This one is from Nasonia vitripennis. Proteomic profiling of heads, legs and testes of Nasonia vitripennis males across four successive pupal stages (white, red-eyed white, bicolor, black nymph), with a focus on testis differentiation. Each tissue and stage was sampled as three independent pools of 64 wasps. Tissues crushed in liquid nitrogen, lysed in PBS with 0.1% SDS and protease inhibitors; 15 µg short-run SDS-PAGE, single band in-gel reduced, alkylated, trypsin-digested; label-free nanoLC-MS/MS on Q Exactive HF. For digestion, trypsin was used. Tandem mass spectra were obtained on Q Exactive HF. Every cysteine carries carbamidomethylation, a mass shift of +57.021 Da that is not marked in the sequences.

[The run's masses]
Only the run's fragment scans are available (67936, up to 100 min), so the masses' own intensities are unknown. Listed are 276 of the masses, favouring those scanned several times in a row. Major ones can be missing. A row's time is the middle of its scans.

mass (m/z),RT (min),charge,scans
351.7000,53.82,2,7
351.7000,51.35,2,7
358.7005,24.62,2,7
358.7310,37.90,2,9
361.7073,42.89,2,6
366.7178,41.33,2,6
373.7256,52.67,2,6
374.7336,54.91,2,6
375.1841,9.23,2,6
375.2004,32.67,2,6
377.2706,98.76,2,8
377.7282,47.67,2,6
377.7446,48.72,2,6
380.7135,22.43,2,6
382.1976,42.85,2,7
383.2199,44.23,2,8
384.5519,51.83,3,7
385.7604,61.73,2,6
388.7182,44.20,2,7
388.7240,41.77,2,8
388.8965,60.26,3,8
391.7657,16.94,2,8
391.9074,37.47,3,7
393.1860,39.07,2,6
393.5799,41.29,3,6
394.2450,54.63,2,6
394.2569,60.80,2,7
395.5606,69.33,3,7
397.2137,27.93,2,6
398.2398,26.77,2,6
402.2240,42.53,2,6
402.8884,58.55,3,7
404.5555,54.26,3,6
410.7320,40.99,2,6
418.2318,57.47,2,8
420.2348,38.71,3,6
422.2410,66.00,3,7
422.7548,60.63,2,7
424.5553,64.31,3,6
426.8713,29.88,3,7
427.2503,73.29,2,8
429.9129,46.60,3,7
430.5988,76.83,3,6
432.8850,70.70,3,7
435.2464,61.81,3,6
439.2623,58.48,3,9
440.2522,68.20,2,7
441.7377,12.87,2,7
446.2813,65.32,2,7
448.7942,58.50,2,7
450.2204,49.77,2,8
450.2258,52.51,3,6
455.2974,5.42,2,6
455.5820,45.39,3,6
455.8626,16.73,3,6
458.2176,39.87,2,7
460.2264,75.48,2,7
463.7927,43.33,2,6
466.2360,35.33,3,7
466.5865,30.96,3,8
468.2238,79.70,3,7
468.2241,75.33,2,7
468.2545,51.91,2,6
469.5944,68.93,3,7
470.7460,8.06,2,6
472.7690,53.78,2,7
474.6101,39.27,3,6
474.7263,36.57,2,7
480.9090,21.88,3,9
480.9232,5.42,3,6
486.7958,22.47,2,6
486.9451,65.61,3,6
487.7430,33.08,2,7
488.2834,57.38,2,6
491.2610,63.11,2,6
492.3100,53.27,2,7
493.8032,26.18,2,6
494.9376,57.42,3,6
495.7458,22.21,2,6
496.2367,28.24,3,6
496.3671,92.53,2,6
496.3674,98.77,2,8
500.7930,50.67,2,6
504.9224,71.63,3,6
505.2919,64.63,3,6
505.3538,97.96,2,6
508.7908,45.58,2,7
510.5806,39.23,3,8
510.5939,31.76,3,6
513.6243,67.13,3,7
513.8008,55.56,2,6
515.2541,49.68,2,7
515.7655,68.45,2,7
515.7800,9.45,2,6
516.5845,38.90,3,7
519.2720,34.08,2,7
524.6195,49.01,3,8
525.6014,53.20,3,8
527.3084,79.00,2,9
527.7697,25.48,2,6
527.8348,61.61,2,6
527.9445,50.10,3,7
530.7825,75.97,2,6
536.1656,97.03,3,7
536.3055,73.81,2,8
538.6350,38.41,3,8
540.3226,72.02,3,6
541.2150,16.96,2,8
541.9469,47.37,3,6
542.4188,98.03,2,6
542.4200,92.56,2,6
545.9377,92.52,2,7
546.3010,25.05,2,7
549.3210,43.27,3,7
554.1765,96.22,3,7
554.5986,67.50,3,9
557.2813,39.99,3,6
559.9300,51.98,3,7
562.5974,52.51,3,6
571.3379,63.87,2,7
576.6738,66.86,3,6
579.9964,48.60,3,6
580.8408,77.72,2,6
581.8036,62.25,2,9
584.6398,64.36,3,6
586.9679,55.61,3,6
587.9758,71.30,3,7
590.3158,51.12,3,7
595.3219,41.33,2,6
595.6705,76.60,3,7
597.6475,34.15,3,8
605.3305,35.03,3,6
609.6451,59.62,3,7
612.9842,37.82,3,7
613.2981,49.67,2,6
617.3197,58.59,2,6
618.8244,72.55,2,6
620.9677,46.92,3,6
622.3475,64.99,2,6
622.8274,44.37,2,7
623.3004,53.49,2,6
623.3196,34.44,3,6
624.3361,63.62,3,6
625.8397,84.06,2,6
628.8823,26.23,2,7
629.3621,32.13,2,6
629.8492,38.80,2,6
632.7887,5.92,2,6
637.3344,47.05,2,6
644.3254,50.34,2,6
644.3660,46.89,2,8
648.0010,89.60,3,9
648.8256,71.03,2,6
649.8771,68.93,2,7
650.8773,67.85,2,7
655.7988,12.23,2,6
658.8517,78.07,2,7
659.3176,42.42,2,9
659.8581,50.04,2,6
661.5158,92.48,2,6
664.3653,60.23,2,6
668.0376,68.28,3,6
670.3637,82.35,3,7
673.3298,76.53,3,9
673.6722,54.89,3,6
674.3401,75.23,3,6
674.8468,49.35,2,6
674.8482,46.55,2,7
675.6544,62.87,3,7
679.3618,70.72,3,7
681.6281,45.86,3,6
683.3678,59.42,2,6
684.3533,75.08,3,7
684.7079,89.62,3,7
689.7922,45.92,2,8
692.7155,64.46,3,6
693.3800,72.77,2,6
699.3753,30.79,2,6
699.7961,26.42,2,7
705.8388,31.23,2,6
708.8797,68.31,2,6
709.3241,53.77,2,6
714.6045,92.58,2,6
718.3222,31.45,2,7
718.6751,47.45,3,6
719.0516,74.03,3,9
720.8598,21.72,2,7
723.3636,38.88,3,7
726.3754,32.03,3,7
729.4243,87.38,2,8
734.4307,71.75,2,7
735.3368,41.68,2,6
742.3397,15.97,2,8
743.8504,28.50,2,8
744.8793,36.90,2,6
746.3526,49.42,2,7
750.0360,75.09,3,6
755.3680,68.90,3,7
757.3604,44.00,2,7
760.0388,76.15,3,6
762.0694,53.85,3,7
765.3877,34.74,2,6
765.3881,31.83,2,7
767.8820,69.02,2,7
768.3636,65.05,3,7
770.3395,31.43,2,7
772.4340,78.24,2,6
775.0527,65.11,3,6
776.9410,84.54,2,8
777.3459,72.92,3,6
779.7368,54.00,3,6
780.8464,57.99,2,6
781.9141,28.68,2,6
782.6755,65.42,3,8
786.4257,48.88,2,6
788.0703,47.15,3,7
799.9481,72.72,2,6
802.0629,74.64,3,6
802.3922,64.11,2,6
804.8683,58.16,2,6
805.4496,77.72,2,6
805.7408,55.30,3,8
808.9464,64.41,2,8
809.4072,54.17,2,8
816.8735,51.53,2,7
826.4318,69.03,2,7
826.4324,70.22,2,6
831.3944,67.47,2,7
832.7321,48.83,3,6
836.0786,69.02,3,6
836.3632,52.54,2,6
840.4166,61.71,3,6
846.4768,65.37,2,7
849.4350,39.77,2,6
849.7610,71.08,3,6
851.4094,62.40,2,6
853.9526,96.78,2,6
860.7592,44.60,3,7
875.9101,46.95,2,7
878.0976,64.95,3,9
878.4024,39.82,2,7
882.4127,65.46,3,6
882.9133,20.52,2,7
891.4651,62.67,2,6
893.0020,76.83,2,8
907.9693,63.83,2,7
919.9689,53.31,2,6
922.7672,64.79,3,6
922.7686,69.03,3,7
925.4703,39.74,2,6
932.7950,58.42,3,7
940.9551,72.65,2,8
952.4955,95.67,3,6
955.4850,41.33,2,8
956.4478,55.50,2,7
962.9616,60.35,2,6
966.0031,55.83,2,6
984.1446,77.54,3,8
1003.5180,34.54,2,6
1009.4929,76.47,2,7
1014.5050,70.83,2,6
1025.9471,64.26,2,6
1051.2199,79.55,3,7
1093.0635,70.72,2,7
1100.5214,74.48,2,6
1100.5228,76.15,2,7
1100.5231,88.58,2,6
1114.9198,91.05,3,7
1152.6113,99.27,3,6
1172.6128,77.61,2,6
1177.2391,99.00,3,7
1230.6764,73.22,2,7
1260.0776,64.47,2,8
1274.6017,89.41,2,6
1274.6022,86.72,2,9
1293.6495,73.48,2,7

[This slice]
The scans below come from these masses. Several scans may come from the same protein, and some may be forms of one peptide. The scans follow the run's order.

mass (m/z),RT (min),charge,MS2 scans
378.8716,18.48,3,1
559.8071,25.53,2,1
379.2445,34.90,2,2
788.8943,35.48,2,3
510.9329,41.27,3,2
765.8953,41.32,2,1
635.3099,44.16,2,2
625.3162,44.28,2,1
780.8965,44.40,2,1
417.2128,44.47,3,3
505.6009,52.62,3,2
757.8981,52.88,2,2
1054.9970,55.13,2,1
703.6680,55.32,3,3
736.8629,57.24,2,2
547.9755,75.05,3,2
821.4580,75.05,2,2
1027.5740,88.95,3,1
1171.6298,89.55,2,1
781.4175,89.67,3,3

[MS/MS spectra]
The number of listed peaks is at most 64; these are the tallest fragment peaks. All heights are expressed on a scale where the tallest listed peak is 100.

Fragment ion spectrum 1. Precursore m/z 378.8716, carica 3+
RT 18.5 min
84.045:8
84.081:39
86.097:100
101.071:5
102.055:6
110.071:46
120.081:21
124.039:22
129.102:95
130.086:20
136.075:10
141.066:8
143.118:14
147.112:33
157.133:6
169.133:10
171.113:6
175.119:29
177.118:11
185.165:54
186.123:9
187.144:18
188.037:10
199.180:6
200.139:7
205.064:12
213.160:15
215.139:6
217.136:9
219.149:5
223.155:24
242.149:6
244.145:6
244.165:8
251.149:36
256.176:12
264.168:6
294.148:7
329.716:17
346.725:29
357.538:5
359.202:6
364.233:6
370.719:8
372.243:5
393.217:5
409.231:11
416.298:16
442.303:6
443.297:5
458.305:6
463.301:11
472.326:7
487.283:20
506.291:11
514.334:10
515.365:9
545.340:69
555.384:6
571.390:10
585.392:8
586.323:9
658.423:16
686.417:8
Peptide: GM[Oxidation]IMAKPGSVK
Estimated probability: 98%
Ions assigned:
* 147.112 = y1
* 487.283 = y5
* 244.145 = y5^2+
* 686.417 = y7
* 409.231 = y8^2+
* 205.064 = b2
* 129.102 = y1-18
* 130.086 = y1-17
* 141.066 = b2-64
* 357.538 = prec-64^3+
* 84.081 = immonium K-17
* 86.097 = immonium L/I

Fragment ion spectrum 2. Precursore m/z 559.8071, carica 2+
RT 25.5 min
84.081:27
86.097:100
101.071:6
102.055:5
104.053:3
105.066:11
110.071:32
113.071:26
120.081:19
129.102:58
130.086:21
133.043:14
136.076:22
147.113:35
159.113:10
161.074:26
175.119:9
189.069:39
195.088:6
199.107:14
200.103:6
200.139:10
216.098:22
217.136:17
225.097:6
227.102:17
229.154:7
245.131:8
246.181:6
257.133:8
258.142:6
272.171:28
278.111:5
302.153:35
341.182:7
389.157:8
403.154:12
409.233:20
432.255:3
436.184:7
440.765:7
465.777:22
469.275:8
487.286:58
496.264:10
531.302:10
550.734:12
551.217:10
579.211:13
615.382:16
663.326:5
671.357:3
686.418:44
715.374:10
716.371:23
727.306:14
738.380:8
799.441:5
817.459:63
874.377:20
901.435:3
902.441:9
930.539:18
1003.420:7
Compared with scan 1, the neutral mass is about 15.99 Da lighter. Recurring here: scan 1's y1, y5, y7 and y8^2+. Moved by the same mass: scan 1's b2 to 189.069.
Peptide: GMIMAKPGSVK
Estimated probability: 99%
Ions assigned:
* 147.113 = y1
* 246.181 = y2
* 487.286 = y5
* 615.382 = y6
* 686.418 = y7
* 817.459 = y8
* 409.233 = y8^2+
* 930.539 = y9
* 465.777 = y9^2+
* 189.069 = b2
* 302.153 = b3
* 129.102 = y1-18
* 130.086 = y1-17
* 229.154 = y2-17
* 469.275 = y5-18
* 799.441 = y8-18
* 161.074 = a2
* 200.139 = internal AK
* 217.136 = internal MI-28
* 245.131 = internal MI
* 341.182 = internal PGSV
* 84.081 = immonium K-17
* 86.097 = immonium L/I
* 104.053 = immonium M
Likely interfering peptide: CGHSHPEFGSFCEK (3+), giving y3 436.184, b5 579.211, y6 727.306, y7 874.377, y8 1003.420

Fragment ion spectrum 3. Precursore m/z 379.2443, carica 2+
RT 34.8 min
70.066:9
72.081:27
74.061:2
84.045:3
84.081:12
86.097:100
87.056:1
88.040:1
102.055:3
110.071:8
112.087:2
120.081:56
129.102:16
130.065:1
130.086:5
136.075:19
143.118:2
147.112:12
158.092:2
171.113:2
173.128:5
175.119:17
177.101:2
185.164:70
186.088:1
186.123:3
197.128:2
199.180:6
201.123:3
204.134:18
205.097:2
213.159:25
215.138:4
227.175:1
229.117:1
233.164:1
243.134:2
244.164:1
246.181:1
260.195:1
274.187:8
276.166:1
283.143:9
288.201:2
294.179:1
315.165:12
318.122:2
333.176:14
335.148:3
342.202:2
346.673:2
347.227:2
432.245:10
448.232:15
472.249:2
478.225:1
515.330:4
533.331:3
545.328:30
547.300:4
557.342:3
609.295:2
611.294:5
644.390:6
Peptide: LVLVEGK
Estimated probability: 99%
Ions assigned:
* 147.112 = y1
* 204.134 = y2
* 333.176 = y3
* 432.245 = y4
* 545.328 = y5
* 644.390 = y6
* 213.159 = b2
* 129.102 = y1-18
* 130.086 = y1-17
* 186.123 = y2-18
* 315.165 = y3-18
* 185.164 = a2
* 201.123 = internal VE-28
* 229.117 = internal VE
* 342.202 = internal LVE
* 72.081 = immonium V
* 84.045 = immonium E-18
* 84.081 = immonium K-17
* 86.097 = immonium L/I
* 102.055 = immonium E

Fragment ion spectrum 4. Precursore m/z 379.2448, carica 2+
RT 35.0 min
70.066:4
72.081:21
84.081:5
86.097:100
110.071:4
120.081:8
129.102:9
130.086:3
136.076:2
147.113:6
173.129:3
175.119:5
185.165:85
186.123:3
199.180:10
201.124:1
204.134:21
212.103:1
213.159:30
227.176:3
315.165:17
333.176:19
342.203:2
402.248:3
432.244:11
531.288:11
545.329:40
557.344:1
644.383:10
The same precursor as scan 3 and at about the same time. The peaks in common include scan 3's b2, y1, y2, y3, y4 and y5.
Peptide: LVLVEGK
Estimated probability: 99%
Ions assigned:
* 147.113 = y1
* 204.134 = y2
* 333.176 = y3
* 432.244 = y4
* 545.329 = y5
* 213.159 = b2
* 129.102 = y1-18
* 130.086 = y1-17
* 186.123 = y2-18
* 315.165 = y3-18
* 185.165 = a2
* 342.203 = internal LVE
* 72.081 = immonium V
* 84.081 = immonium K-17
* 86.097 = immonium L/I

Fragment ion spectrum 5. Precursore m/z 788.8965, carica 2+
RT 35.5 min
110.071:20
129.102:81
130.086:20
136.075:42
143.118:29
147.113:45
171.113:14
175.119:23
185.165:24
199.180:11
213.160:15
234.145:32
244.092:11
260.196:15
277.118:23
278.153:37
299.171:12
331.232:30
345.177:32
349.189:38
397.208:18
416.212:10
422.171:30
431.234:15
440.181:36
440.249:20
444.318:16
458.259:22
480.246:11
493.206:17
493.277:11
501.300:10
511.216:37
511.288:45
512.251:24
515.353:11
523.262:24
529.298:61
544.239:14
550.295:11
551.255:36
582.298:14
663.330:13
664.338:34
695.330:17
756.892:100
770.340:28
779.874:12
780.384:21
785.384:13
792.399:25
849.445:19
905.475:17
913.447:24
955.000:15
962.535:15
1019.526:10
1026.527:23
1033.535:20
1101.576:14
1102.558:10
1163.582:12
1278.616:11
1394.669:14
Peptide: AVQDHIQLQM[Oxidation]YSK
Estimated probability: 99%
Ions assigned:
* 147.113 = y1
* 234.145 = y2
* 397.208 = y3
* 544.239 = y4
* 785.384 = y6
* 913.447 = y7
* 1026.527 = y8
* 1163.582 = y9
* 582.298 = y9^2+
* 1278.616 = y10
* 171.113 = b2
* 299.171 = b3
* 551.255 = b5
* 664.338 = b6
* 792.399 = b7
* 905.475 = b8
* 1033.535 = b9
* 129.102 = y1-18
* 130.086 = y1-17
* 480.246 = y4-64
* 849.445 = y7-64
* 962.535 = y8-64
* 550.295 = y9-64^2+
* 695.330 = y11-17^2+
* 143.118 = a2
* 523.262 = a5
* 756.892 = prec-64^2+
* 779.874 = prec-18^2+
* 780.384 = prec-17^2+
* 110.071 = immonium H
* 136.075 = immonium Y

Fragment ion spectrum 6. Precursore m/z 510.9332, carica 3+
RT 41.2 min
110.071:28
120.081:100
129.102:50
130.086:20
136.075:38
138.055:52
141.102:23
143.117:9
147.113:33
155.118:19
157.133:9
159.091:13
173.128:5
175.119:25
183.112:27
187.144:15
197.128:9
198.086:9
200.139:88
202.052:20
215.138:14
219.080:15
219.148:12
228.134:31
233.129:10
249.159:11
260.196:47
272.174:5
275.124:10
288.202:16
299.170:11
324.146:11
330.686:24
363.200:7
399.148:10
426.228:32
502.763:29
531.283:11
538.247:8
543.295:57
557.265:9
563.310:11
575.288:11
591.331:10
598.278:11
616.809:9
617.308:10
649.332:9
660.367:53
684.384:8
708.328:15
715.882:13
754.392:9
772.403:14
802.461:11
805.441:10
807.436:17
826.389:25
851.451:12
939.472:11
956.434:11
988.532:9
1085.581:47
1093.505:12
Peptide: NLAM[Oxidation]PGEDAKLDLK
Estimated probability: 99%
Ions assigned:
* 147.113 = y1
* 260.196 = y2
* 802.461 = y7
* 988.532 = y9
* 1085.581 = y10
* 543.295 = y10^2+
* 616.809 = y11^2+
* 228.134 = b2
* 299.170 = b3
* 129.102 = y1-18
* 130.086 = y1-17
* 200.139 = a2
* 399.148 = internal PGED
* 598.278 = internal PGEDAK
* 617.308 = y11^2+ isotope
Likely interfering peptide: QSFPSITSR (2+), giving y1 175.119, y3 363.200, y5 563.310, y6 660.367, y7 807.436

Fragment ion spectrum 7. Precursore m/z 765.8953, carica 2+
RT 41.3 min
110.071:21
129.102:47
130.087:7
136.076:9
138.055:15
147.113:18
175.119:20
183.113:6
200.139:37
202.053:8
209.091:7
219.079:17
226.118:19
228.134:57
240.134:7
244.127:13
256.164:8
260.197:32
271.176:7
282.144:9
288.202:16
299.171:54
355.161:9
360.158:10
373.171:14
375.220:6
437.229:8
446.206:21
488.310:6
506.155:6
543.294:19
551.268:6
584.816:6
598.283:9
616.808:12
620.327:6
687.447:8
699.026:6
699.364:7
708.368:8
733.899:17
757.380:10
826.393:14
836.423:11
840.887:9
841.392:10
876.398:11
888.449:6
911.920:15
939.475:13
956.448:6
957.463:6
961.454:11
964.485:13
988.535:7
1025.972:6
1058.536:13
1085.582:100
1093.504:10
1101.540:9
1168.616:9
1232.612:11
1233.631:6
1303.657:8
Same neutral mass as scan 6, at another charge and at about the same time. The peaks in common include scan 6's b2, b3, y1, y2, y9, y10, y10^2+ and y11^2+.
Peptide: NLAM[Oxidation]PGEDAKLDLK
Estimated probability: 99%
Ions assigned:
* 147.113 = y1
* 260.197 = y2
* 375.220 = y3
* 488.310 = y4
* 687.447 = y6
* 988.535 = y9
* 1085.582 = y10
* 543.294 = y10^2+
* 1232.612 = y11
* 616.808 = y11^2+
* 1303.657 = y12
* 228.134 = b2
* 299.171 = b3
* 446.206 = b4
* 129.102 = y1-18
* 130.087 = y1-17
* 1168.616 = y11-64
* 584.816 = y11-64^2+
* 282.144 = b3-17
* 200.139 = a2
* 271.176 = a3
* 733.899 = prec-64^2+
* 757.380 = prec-17^2+
* 219.079 = internal AM[Oxidation]
* 598.283 = internal PGEDAK
Likely interfering peptide: DKEVAASFDETHQQYQELR (3+), giving y1 175.119, b2 244.127, y2 288.202, b3 373.171, y5 708.368, y6 836.423, y7 964.485, y8 1101.540

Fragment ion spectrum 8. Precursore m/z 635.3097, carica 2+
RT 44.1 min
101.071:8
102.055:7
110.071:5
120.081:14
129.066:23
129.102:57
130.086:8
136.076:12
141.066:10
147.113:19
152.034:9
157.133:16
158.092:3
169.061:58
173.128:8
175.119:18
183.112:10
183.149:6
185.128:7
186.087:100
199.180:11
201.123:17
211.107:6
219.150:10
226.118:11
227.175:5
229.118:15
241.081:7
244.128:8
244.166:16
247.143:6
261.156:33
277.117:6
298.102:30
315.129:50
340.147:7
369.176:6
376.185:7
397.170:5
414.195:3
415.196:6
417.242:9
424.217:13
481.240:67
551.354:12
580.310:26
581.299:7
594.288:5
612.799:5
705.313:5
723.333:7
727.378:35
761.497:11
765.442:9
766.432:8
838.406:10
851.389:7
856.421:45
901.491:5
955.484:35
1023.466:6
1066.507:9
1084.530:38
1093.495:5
Peptide: GQEVEFVGYNK
Estimated probability: 99%
Ions assigned:
* 147.113 = y1
* 261.156 = y2
* 424.217 = y3
* 481.240 = y4
* 580.310 = y5
* 727.378 = y6
* 856.421 = y7
* 955.484 = y8
* 1084.530 = y9
* 186.087 = b2
* 315.129 = b3
* 414.195 = b4
* 129.102 = y1-18
* 130.086 = y1-17
* 244.128 = y2-17
* 838.406 = y7-18
* 169.061 = b2-17
* 298.102 = b3-17
* 397.170 = b4-17
* 158.092 = a2
* 201.123 = internal EV-28
* 211.107 = internal EV-18
* 219.150 = internal FV-28
* 229.118 = internal EV
* 247.143 = internal FV
* 277.117 = internal EF
* 376.185 = internal VEF
* 101.071 = immonium Q
* 102.055 = immonium E
* 120.081 = immonium F
* 136.076 = immonium Y

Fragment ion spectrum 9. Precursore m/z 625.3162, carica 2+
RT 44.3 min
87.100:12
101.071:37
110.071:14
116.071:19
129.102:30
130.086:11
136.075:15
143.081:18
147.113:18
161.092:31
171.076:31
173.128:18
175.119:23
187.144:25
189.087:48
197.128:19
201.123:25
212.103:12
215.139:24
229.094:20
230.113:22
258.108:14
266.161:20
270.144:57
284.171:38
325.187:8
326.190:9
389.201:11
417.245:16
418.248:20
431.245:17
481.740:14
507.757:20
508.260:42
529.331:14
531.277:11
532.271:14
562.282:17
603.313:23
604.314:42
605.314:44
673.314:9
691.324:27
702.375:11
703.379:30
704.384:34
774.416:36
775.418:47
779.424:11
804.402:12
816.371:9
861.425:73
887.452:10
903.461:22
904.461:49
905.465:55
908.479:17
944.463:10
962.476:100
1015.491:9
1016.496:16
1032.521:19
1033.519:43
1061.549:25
Peptide: STVTGIEMFHK
Estimated probability: 99%
Ions assigned:
* 147.113 = y1
* 284.171 = y2
* 431.245 = y3
* 562.282 = y4
* 691.324 = y5
* 804.402 = y6
* 861.425 = y7
* 962.476 = y8
* 481.740 = y8^2+
* 1061.549 = y9
* 531.277 = y9^2+
* 189.087 = b2
* 389.201 = b4
* 129.102 = y1-18
* 130.086 = y1-17
* 266.161 = y2-18
* 673.314 = y5-18
* 944.463 = y8-18
* 171.076 = b2-18
* 270.144 = b3-18
* 161.092 = a2
* 110.071 = immonium H

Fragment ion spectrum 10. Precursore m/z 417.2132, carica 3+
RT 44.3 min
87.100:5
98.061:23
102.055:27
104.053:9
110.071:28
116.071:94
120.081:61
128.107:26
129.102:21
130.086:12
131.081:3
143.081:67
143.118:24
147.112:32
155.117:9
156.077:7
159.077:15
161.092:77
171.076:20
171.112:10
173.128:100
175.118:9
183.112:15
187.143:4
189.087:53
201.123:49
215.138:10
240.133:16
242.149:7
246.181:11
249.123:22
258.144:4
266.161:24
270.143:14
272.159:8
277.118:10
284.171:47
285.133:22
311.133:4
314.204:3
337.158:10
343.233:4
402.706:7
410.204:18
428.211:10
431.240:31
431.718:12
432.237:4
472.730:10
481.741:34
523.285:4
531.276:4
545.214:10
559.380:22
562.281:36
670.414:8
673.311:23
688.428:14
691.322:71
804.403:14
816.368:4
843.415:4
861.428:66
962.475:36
Same neutral mass as scan 9, in a different charge state and at about the same time. Recurring here: scan 9's y3, y4, y5, y6, y7, y8, y8^2+ and y9^2+.
Peptide: STVTGIEMFHK
Estimated probability: 99%
Ions assigned:
* 147.112 = y1
* 284.171 = y2
* 431.240 = y3
* 562.281 = y4
* 691.322 = y5
* 804.403 = y6
* 402.706 = y6^2+
* 861.428 = y7
* 962.475 = y8
* 481.741 = y8^2+
* 531.276 = y9^2+
* 189.087 = b2
* 129.102 = y1-18
* 130.086 = y1-17
* 266.161 = y2-18
* 673.311 = y5-18
* 337.158 = y5-18^2+
* 843.415 = y7-18
* 171.076 = b2-18
* 270.143 = b3-18
* 428.211 = b5-18
* 161.092 = a2
* 131.081 = internal TG-28
* 143.118 = internal GI-28
* 159.077 = internal TG
* 171.112 = internal GI
* 173.128 = internal TV-28
* 183.112 = internal TV-18
* 201.123 = internal TV
* 240.133 = internal VTG-18
* 258.144 = internal VTG
* 272.159 = internal TGI
* 285.133 = internal FH
* 545.214 = internal EMFH
* 102.055 = immonium E
* 104.053 = immonium M
* 110.071 = immonium H
* 120.081 = immonium F

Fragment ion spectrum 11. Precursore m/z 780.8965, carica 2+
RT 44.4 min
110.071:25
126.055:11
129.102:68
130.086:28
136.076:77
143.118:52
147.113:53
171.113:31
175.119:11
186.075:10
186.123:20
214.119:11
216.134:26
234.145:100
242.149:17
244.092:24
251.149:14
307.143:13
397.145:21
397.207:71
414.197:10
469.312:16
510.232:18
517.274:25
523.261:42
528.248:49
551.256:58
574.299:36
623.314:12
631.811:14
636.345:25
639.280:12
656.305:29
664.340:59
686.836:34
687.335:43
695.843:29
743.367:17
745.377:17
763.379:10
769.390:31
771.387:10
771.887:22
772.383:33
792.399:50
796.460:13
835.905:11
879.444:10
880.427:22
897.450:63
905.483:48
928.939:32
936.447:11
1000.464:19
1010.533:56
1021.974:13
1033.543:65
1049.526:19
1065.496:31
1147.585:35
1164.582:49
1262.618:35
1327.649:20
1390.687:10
Compared with scan 5, the neutral mass is about 16.00 Da lighter. Shared peaks include scan 5's b5, b6, b7, b8, b9, y1, y2 and y3. Moved by the same mass: that scan's y4 to 528.248, y6 to 769.390, y7 to 897.450, y8 to 1010.533, y9 to 1147.585.
Peptide: AVQDHIQLQMYSK
Estimated probability: 99%
Ions assigned:
* 147.113 = y1
* 234.145 = y2
* 397.207 = y3
* 528.248 = y4
* 656.305 = y5
* 769.390 = y6
* 897.450 = y7
* 1010.533 = y8
* 1147.585 = y9
* 574.299 = y9^2+
* 1262.618 = y10
* 631.811 = y10^2+
* 1390.687 = y11
* 695.843 = y11^2+
* 745.377 = y12^2+
* 171.113 = b2
* 414.197 = b4
* 551.256 = b5
* 664.340 = b6
* 792.399 = b7
* 905.483 = b8
* 1033.543 = b9
* 517.274 = b9^2+
* 1164.582 = b10
* 1327.649 = b11
* 129.102 = y1-18
* 130.086 = y1-17
* 216.134 = y2-18
* 639.280 = y5-17
* 879.444 = y7-18
* 880.427 = y7-17
* 686.836 = y11-18^2+
* 687.335 = y11-17^2+
* 143.118 = a2
* 523.261 = a5
* 636.345 = a6
* 771.887 = prec-18^2+
* 772.383 = prec-17^2+
* 242.149 = internal IQ
* 244.092 = internal QD
* 251.149 = internal HI
* 110.071 = immonium H
* 136.076 = immonium Y
Likely interfering peptide: DGSHILAETQSLCK (2+), giving y2 307.143, b4 397.145, b5 510.232, b6 623.314, y8 936.447, y9 1049.526

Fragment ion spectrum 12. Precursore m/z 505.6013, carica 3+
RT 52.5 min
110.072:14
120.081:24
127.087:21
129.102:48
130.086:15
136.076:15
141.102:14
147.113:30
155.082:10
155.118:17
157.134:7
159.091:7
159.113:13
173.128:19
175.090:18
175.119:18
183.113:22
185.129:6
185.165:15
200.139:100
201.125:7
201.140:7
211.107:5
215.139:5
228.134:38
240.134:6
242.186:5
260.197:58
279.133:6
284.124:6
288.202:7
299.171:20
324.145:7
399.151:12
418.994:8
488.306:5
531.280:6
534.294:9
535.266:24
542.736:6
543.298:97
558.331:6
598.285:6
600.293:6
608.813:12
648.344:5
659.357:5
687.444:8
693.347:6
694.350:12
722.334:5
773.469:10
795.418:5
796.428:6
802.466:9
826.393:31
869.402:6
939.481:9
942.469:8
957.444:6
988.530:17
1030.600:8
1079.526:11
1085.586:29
Against scan 7, this peptide measures about 15.99 Da lighter. The peaks in common include scan 7's b3, y1, y2, y4, y6, y9, y10 and y10^2+. Moved by the same mass, divided by the ion's charge: that scan's y11^2+ to 608.813.
Peptide: NLAMPGEDAKLDLK
Estimated probability: 99%
Ions assigned:
* 147.113 = y1
* 260.197 = y2
* 488.306 = y4
* 687.444 = y6
* 802.466 = y7
* 988.530 = y9
* 1085.586 = y10
* 543.298 = y10^2+
* 608.813 = y11^2+
* 228.134 = b2
* 299.171 = b3
* 129.102 = y1-18
* 130.086 = y1-17
* 242.186 = y2-18
* 534.294 = y10-18^2+
* 211.107 = b2-17
* 200.139 = a2
* 127.087 = internal PG-28
* 155.082 = internal PG
* 157.134 = internal LA-28
* 185.129 = internal LA
* 284.124 = internal PGE
* 399.151 = internal PGED
* 598.285 = internal PGEDAK
* 201.140 = a2 isotope
Likely interfering peptide: NWQHGVFIGATMR (3+), giving y1 175.119, y5 535.266, b6 722.334, y7 795.418, b7 869.402

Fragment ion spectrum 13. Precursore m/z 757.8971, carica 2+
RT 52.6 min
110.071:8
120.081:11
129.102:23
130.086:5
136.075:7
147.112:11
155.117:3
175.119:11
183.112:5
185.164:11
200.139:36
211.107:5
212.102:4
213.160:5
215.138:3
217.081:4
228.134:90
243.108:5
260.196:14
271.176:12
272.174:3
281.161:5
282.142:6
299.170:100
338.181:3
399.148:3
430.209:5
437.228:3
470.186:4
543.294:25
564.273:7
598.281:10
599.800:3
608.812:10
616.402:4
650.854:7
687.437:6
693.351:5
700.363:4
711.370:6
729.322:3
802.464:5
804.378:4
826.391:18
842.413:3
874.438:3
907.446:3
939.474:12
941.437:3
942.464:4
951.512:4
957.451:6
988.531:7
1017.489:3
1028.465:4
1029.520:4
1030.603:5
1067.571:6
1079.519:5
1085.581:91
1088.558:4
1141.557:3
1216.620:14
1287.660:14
The same neutral mass as scan 12, in a different charge state and at about the same time. Recurring here: that scan's y1, y2, y6, y7, y9, y10, y10^2+ and y11^2+.
Peptide: NLAMPGEDAKLDLK
Estimated probability: 99%
Ions assigned:
* 147.112 = y1
* 260.196 = y2
* 616.402 = y5
* 687.437 = y6
* 802.464 = y7
* 988.531 = y9
* 1085.581 = y10
* 543.294 = y10^2+
* 1216.620 = y11
* 608.812 = y11^2+
* 1287.660 = y12
* 228.134 = b2
* 299.170 = b3
* 430.209 = b4
* 129.102 = y1-18
* 130.086 = y1-17
* 1067.571 = y10-18
* 211.107 = b2-17
* 281.161 = b3-18
* 282.142 = b3-17
* 200.139 = a2
* 271.176 = a3
* 399.148 = internal PGED
* 470.186 = internal PGEDA
* 598.281 = internal PGEDAK

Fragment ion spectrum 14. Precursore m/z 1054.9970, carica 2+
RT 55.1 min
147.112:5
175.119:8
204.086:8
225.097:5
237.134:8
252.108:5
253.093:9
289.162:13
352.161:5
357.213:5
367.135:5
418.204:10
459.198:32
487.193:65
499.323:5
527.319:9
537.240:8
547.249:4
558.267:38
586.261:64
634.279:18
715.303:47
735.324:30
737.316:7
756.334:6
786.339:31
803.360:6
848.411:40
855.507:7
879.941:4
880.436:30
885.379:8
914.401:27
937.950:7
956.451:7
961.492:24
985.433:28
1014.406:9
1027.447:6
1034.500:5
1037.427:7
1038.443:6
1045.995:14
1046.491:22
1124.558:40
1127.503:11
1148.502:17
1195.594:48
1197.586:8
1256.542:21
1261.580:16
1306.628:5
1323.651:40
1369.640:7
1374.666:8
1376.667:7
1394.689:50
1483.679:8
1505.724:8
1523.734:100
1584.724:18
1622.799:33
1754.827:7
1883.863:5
Peptide: AYDHVEAQAYILTSEEGGR
Estimated probability: 99%
Ions assigned:
* 175.119 = y1
* 289.162 = y3
* 418.204 = y4
* 547.249 = y5
* 634.279 = y6
* 735.324 = y7
* 848.411 = y8
* 961.492 = y9
* 1124.558 = y10
* 1195.594 = y11
* 1323.651 = y12
* 1394.689 = y13
* 1523.734 = y14
* 1622.799 = y15
* 880.436 = y16^2+
* 937.950 = y17^2+
* 487.193 = b4
* 586.261 = b5
* 715.303 = b6
* 786.339 = b7
* 914.401 = b8
* 985.433 = b9
* 1148.502 = b10
* 1261.580 = b11
* 1374.666 = b12
* 1306.628 = y12-17
* 1376.667 = y13-18
* 1505.724 = y14-18
* 459.198 = a4
* 558.267 = a5
* 1045.995 = prec-18^2+
* 1046.491 = prec-17^2+
* 225.097 = internal DH-28
* 237.134 = internal HV
* 253.093 = internal DH
* 352.161 = internal DHV

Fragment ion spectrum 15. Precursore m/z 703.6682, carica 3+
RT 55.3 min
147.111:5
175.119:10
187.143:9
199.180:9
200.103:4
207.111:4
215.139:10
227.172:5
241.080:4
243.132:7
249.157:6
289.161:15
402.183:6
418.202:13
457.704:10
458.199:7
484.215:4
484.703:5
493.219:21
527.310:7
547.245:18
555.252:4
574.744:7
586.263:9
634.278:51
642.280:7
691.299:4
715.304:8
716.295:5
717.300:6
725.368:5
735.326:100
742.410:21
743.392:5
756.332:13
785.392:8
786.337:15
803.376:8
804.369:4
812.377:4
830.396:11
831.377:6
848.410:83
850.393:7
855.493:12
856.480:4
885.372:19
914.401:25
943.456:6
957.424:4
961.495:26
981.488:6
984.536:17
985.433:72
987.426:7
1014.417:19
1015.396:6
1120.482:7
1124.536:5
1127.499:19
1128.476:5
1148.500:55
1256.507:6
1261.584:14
Same neutral mass as scan 14, at another charge and at about the same time. Shared peaks include that scan's y1, y3, y4, y5, y6, y7, y8 and y9.
Peptide: AYDHVEAQAYILTSEEGGR
Estimated probability: 99%
Ions assigned:
* 175.119 = y1
* 289.161 = y3
* 418.202 = y4
* 547.245 = y5
* 634.278 = y6
* 735.326 = y7
* 848.410 = y8
* 961.495 = y9
* 586.263 = b5
* 715.304 = b6
* 786.337 = b7
* 914.401 = b8
* 457.704 = b8^2+
* 985.433 = b9
* 493.219 = b9^2+
* 1148.500 = b10
* 1261.584 = b11
* 830.396 = y8-18
* 831.377 = y8-17
* 484.215 = b9-18^2+
* 484.703 = b9-17^2+
* 207.111 = a2
* 187.143 = internal LT-28
* 200.103 = internal AQ
* 215.139 = internal LT

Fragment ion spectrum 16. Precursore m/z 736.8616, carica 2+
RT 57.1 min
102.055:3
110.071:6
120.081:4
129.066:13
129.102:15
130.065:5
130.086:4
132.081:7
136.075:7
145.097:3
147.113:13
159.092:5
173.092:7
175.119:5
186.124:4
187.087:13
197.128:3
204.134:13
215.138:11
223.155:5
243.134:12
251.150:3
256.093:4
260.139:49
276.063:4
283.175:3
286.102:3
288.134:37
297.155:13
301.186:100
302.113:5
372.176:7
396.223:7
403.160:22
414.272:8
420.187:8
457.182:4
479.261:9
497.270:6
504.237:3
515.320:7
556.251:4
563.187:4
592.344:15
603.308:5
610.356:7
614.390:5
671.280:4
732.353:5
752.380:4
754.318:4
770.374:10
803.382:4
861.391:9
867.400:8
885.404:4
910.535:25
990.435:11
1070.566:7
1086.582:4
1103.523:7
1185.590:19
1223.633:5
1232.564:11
Peptide: TWDCPAQVTIPGK
Estimated probability: 99%
Ions assigned:
* 147.113 = y1
* 204.134 = y2
* 301.186 = y3
* 414.272 = y4
* 515.320 = y5
* 614.390 = y6
* 910.535 = y9
* 1070.566 = y10
* 1185.590 = y11
* 288.134 = b2
* 403.160 = b3
* 563.187 = b4
* 129.102 = y1-18
* 130.086 = y1-17
* 186.124 = y2-18
* 283.175 = y3-18
* 260.139 = a2
* 197.128 = internal TI-18
* 215.138 = internal TI
* 276.063 = internal DC
* 297.155 = internal PAQ
* 302.113 = internal WD
* 396.223 = internal PAQV
* 497.270 = internal PAQVT
* 610.356 = internal PAQVTI
* 159.092 = immonium W

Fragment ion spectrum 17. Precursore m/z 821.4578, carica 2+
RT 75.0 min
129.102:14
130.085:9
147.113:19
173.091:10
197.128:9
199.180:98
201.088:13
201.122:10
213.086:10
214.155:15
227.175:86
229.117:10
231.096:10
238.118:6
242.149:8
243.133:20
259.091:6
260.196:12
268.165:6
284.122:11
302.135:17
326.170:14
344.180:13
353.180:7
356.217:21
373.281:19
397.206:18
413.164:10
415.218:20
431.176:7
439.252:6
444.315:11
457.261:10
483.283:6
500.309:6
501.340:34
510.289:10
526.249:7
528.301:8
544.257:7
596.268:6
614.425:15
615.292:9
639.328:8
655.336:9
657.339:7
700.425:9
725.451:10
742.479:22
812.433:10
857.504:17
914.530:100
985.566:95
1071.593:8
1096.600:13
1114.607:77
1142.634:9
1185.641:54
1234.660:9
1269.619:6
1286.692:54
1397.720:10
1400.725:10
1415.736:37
Peptide: ILETAEAGDQLGALIK
Estimated probability: 99%
Ions assigned:
* 147.113 = y1
* 260.196 = y2
* 373.281 = y3
* 444.315 = y4
* 501.340 = y5
* 614.425 = y6
* 742.479 = y7
* 857.504 = y8
* 914.530 = y9
* 985.566 = y10
* 1114.607 = y11
* 1185.641 = y12
* 1286.692 = y13
* 1415.736 = y14
* 227.175 = b2
* 356.217 = b3
* 457.261 = b4
* 528.301 = b5
* 657.339 = b6
* 1269.619 = b13
* 129.102 = y1-18
* 130.085 = y1-17
* 725.451 = y7-17
* 1096.600 = y11-18
* 1397.720 = y14-18
* 439.252 = b4-18
* 510.289 = b5-18
* 639.328 = b6-18
* 199.180 = a2
* 500.309 = a5
* 173.091 = internal TA
* 201.088 = internal AE
* 213.086 = internal ET-18
* 214.155 = internal QL-28
* 231.096 = internal ET
* 242.149 = internal QL
* 243.133 = internal LE
* 284.122 = internal ETA-18
* 302.135 = internal ETA
* 326.170 = internal LET-18
* 344.180 = internal LET
* 415.218 = internal LETA
* 431.176 = internal ETAE

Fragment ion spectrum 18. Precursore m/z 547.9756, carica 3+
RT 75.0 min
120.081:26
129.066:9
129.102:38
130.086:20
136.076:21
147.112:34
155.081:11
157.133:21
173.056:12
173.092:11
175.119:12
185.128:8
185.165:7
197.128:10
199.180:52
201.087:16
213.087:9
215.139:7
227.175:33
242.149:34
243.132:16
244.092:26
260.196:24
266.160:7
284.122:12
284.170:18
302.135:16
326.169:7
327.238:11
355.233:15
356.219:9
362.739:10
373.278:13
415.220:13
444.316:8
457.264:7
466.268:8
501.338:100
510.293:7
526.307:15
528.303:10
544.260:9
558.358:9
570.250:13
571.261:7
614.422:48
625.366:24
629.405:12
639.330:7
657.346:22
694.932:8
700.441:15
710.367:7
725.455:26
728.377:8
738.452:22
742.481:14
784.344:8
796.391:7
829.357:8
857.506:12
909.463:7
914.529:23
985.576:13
The same neutral mass as scan 17, in a different charge state and at about the same time. The peaks in common include scan 17's y3, y4, y5, y6, y7, y8, y9 and y10.
Peptide: ILETAEAGDQLGALIK
Estimated probability: 99%
Ions assigned:
* 147.112 = y1
* 260.196 = y2
* 373.278 = y3
* 444.316 = y4
* 501.338 = y5
* 614.422 = y6
* 742.481 = y7
* 857.506 = y8
* 914.529 = y9
* 985.576 = y10
* 227.175 = b2
* 356.219 = b3
* 457.264 = b4
* 528.303 = b5
* 657.346 = b6
* 728.377 = b7
* 129.102 = y1-18
* 130.086 = y1-17
* 725.455 = y7-17
* 510.293 = b5-18
* 639.330 = b6-18
* 710.367 = b7-18
* 199.180 = a2
* 129.066 = internal AG
* 155.081 = internal TA-18
* 157.133 = internal AL-28
* 173.056 = internal GD
* 173.092 = internal TA
* 185.128 = internal AL
* 201.087 = internal AE
* 215.139 = internal LE-28
* 242.149 = internal QL
* 243.132 = internal LE
* 244.092 = internal DQ
* 284.122 = internal ETA-18
* 302.135 = internal ETA
* 355.233 = internal LGAL
* 415.220 = internal LETA

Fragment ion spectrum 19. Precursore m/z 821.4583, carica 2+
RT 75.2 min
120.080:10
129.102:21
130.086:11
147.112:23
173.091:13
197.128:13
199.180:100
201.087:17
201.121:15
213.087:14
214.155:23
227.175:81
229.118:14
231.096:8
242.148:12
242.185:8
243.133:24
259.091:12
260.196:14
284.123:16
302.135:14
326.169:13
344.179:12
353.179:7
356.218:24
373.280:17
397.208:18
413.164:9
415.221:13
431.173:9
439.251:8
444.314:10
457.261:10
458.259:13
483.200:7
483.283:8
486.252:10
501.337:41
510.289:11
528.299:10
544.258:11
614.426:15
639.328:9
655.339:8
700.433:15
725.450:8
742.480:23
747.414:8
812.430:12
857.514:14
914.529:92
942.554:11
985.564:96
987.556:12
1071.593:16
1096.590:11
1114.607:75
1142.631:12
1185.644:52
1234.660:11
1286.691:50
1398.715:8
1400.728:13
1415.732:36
Same precursor as scan 17 and at about the same time. Recurring here: that scan's y7, y8, y9, y10, y11, y12, y13 and y14.
Peptide: ILETAEAGDQLGALIK
Estimated probability: 99%
Ions assigned:
* 147.112 = y1
* 260.196 = y2
* 373.280 = y3
* 444.314 = y4
* 501.337 = y5
* 614.426 = y6
* 742.480 = y7
* 857.514 = y8
* 914.529 = y9
* 985.564 = y10
* 1114.607 = y11
* 1185.644 = y12
* 1286.691 = y13
* 1415.732 = y14
* 227.175 = b2
* 356.218 = b3
* 457.261 = b4
* 528.299 = b5
* 129.102 = y1-18
* 130.086 = y1-17
* 242.185 = y2-18
* 725.450 = y7-17
* 1096.590 = y11-18
* 1398.715 = y14-17
* 439.251 = b4-18
* 510.289 = b5-18
* 639.328 = b6-18
* 199.180 = a2
* 173.091 = internal TA
* 201.087 = internal AE
* 213.087 = internal ET-18
* 214.155 = internal QL-28
* 231.096 = internal ET
* 242.148 = internal QL
* 243.133 = internal LE
* 284.123 = internal ETA-18
* 302.135 = internal ETA
* 326.169 = internal LET-18
* 344.179 = internal LET
* 415.221 = internal LETA
* 431.173 = internal ETAE

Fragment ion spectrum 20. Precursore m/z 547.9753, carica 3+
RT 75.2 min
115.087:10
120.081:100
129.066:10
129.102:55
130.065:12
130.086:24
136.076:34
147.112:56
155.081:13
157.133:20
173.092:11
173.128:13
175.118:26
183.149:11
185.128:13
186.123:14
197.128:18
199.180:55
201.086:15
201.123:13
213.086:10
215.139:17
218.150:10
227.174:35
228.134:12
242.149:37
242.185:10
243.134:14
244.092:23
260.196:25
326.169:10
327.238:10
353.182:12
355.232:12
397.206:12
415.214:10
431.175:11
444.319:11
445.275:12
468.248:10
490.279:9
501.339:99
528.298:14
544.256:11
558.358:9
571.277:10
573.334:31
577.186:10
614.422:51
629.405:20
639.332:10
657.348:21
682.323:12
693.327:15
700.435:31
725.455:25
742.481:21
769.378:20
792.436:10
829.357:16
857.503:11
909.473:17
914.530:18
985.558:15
The same precursor as scan 18 and at about the same time. Recurring here: scan 18's y2, y4, y5, y6, y7, y8, y9 and y10.
Peptide: ILETAEAGDQLGALIK
Estimated probability: 99%
Ions assigned:
* 147.112 = y1
* 260.196 = y2
* 444.319 = y4
* 501.339 = y5
* 614.422 = y6
* 742.481 = y7
* 857.503 = y8
* 914.530 = y9
* 985.558 = y10
* 227.174 = b2
* 528.298 = b5
* 657.348 = b6
* 129.102 = y1-18
* 130.086 = y1-17
* 242.185 = y2-18
* 725.455 = y7-17
* 639.332 = b6-18
* 199.180 = a2
* 242.149 = internal LGA
* 244.092 = internal AGD
* 355.232 = internal LGAL
* 431.175 = internal ETAE

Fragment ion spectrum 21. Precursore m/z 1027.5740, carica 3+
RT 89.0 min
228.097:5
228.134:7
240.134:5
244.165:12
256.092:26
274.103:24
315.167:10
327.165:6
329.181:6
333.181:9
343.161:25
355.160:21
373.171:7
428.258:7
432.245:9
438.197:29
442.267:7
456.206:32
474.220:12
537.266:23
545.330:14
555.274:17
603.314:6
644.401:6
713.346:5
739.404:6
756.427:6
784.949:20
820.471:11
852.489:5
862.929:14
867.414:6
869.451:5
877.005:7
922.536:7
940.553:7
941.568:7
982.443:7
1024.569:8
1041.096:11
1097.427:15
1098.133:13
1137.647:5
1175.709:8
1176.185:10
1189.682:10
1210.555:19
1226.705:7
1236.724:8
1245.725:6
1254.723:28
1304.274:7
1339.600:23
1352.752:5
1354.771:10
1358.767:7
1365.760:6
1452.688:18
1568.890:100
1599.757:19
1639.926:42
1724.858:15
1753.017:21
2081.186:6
Against scan 4, this peptide measures about 2323.23 Da heavier. Recurring here: that scan's y3, y4 and y5.
Peptide: DGTVTVGTGVITNLLAPLTENEKLVLVEGK
Estimated probability: 90%
Ions assigned:
* 333.181 = y3
* 432.245 = y4
* 545.330 = y5
* 644.401 = y6
* 1358.767 = y12
* 1568.890 = y14
* 784.949 = y14^2+
* 1639.926 = y15
* 820.471 = y15^2+
* 1753.017 = y16
* 877.005 = y16^2+
* 2081.186 = y19
* 1041.096 = y19^2+
* 1254.723 = y24^2+
* 1304.274 = y25^2+
* 1354.771 = y26^2+
* 274.103 = b3
* 373.171 = b4
* 474.220 = b5
* 315.167 = y3-18
* 1245.725 = y24-18^2+
* 256.092 = b3-18
* 355.160 = b4-18
* 456.206 = b5-18
* 555.274 = b6-18
* 713.346 = b8-18
* 869.451 = b10-18
* 1365.760 = b27-18^2+
* 228.134 = internal NL
* 329.181 = internal ITN
* 442.267 = internal ITNL

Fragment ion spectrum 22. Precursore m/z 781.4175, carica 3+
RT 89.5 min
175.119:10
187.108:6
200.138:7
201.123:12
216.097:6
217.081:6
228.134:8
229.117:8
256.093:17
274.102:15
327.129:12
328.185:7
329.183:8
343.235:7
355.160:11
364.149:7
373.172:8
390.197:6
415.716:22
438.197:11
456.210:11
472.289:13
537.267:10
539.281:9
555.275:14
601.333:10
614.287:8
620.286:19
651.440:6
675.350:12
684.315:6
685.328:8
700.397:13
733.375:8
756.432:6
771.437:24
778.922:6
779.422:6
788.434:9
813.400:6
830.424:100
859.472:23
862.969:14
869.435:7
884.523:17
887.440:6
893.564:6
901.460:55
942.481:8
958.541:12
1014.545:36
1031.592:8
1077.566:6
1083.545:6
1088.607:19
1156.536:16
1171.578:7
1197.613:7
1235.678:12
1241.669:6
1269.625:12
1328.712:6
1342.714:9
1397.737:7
Relative to scan 21, the neutral mass is about 738.47 Da lighter. Recurring here: that scan's b3 and b4. Moved by the same mass, divided by the ion's charge: that scan's y12 to 620.286 (y5 here), y14 to 830.424 (y7 here), y14^2+ to 415.716 (y7^2+ here), y15 to 901.460 (y8 here), y16 to 1014.545 (y9 here).
Peptide: DGTVTVGTGVITNLLAPLTENEK
Estimated probability: 99%
Ions assigned:
* 390.197 = y3
* 620.286 = y5
* 733.375 = y6
* 830.424 = y7
* 415.716 = y7^2+
* 901.460 = y8
* 1014.545 = y9
* 1241.669 = y11
* 1342.714 = y12
* 274.102 = b3
* 373.172 = b4
* 887.440 = b10
* 1328.712 = b14
* 813.400 = y7-17
* 256.093 = b3-18
* 355.160 = b4-18
* 456.210 = b5-18
* 555.275 = b6-18
* 869.435 = b10-18
* 1197.613 = b13-18
* 200.138 = internal NL-28
* 201.123 = internal TV
* 216.097 = internal TN
* 228.134 = internal NL
* 329.183 = internal ITN
* 684.315 = internal PLTENE

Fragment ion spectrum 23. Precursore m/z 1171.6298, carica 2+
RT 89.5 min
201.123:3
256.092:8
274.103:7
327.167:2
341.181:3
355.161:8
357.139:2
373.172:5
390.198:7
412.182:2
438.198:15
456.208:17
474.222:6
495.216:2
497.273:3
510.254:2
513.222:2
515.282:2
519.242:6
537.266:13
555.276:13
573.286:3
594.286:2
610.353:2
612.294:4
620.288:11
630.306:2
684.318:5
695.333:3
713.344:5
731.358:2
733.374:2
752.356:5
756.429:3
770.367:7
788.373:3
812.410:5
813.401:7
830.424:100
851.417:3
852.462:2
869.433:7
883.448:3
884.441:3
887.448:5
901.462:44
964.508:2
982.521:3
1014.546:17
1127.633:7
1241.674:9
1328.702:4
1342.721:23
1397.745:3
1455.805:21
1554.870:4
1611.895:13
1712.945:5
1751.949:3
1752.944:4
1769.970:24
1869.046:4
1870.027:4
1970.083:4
The same neutral mass as scan 22, in a different charge state and at about the same time. Shared peaks include that scan's y3, y5, y6, y7, y8, y9, y11 and y12.
Peptide: DGTVTVGTGVITNLLAPLTENEK
Estimated probability: 99%
Ions assigned:
* 390.198 = y3
* 519.242 = y4
* 620.288 = y5
* 733.374 = y6
* 830.424 = y7
* 901.462 = y8
* 1014.546 = y9
* 1127.633 = y10
* 1241.674 = y11
* 1342.721 = y12
* 1455.805 = y13
* 1554.870 = y14
* 1611.895 = y15
* 1712.945 = y16
* 1769.970 = y17
* 1869.046 = y18
* 1970.083 = y19
* 274.103 = b3
* 373.172 = b4
* 474.222 = b5
* 573.286 = b6
* 630.306 = b7
* 731.358 = b8
* 788.373 = b9
* 887.448 = b10
* 1328.702 = b14
* 812.410 = y7-18
* 813.401 = y7-17
* 883.448 = y8-18
* 884.441 = y8-17
* 1751.949 = y17-18
* 1752.944 = y17-17
* 256.092 = b3-18
* 355.161 = b4-18
* 456.208 = b5-18
* 555.276 = b6-18
* 612.294 = b7-18
* 713.344 = b8-18
* 770.367 = b9-18
* 869.433 = b10-18
* 982.521 = b11-18
* 201.123 = internal TV
* 684.318 = internal PLTENE

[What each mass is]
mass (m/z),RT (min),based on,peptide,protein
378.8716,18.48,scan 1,GM[Oxidation]IMAKPGSVK,Elongation factor Tu (A0A7M7H1V9)
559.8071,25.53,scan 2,GMIMAKPGSVK,Elongation factor Tu (A0A7M7H1V9)
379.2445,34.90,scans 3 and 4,LVLVEGK,Elongation factor Tu (A0A7M7H1V9)
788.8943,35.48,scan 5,AVQDHIQLQM[Oxidation]YSK,Elongation factor Tu (A0A7M7H1V9)
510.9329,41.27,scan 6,NLAM[Oxidation]PGEDAKLDLK,Elongation factor Tu (A0A7M7H1V9)
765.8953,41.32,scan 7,NLAM[Oxidation]PGEDAKLDLK,Elongation factor Tu (A0A7M7H1V9)
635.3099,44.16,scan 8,GQEVEFVGYNK,Elongation factor Tu (A0A7M7H1V9)
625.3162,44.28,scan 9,STVTGIEMFHK,Elongation factor Tu (A0A7M7H1V9)
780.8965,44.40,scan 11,AVQDHIQLQMYSK,Elongation factor Tu (A0A7M7H1V9)
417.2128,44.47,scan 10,STVTGIEMFHK,Elongation factor Tu (A0A7M7H1V9)
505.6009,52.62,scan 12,NLAMPGEDAKLDLK,Elongation factor Tu (A0A7M7H1V9)
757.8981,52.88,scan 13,NLAMPGEDAKLDLK,Elongation factor Tu (A0A7M7H1V9)
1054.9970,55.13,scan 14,AYDHVEAQAYILTSEEGGR,Elongation factor Tu (A0A7M7H1V9)
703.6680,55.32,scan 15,AYDHVEAQAYILTSEEGGR,Elongation factor Tu (A0A7M7H1V9)
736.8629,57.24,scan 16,TWDCPAQVTIPGK,Elongation factor Tu (A0A7M7H1V9)
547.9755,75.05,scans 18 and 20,ILETAEAGDQLGALIK,Elongation factor Tu (A0A7M7H1V9)
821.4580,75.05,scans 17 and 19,ILETAEAGDQLGALIK,Elongation factor Tu (A0A7M7H1V9)
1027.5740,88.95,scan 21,DGTVTVGTGVITNLLAPLTENEKLVLVEGK,Elongation factor Tu (A0A7M7H1V9)
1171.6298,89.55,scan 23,DGTVTVGTGVITNLLAPLTENEK,Elongation factor Tu (A0A7M7H1V9)
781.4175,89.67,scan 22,DGTVTVGTGVITNLLAPLTENEK,Elongation factor Tu (A0A7M7H1V9)

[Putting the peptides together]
- Scans 1, 2, 3, 4, 5, 6, 7, 8, 9, 10, 11, 12, 13, 14, 15, 16, 17, 18, 19, 20, 21, 22 and 23: 11 peptides of Elongation factor Tu (100121273, A0A7M7H1V9). These scans cover residues 292-302, 306-332, 342-371, 374-413 and 430-459 of its 472 residues.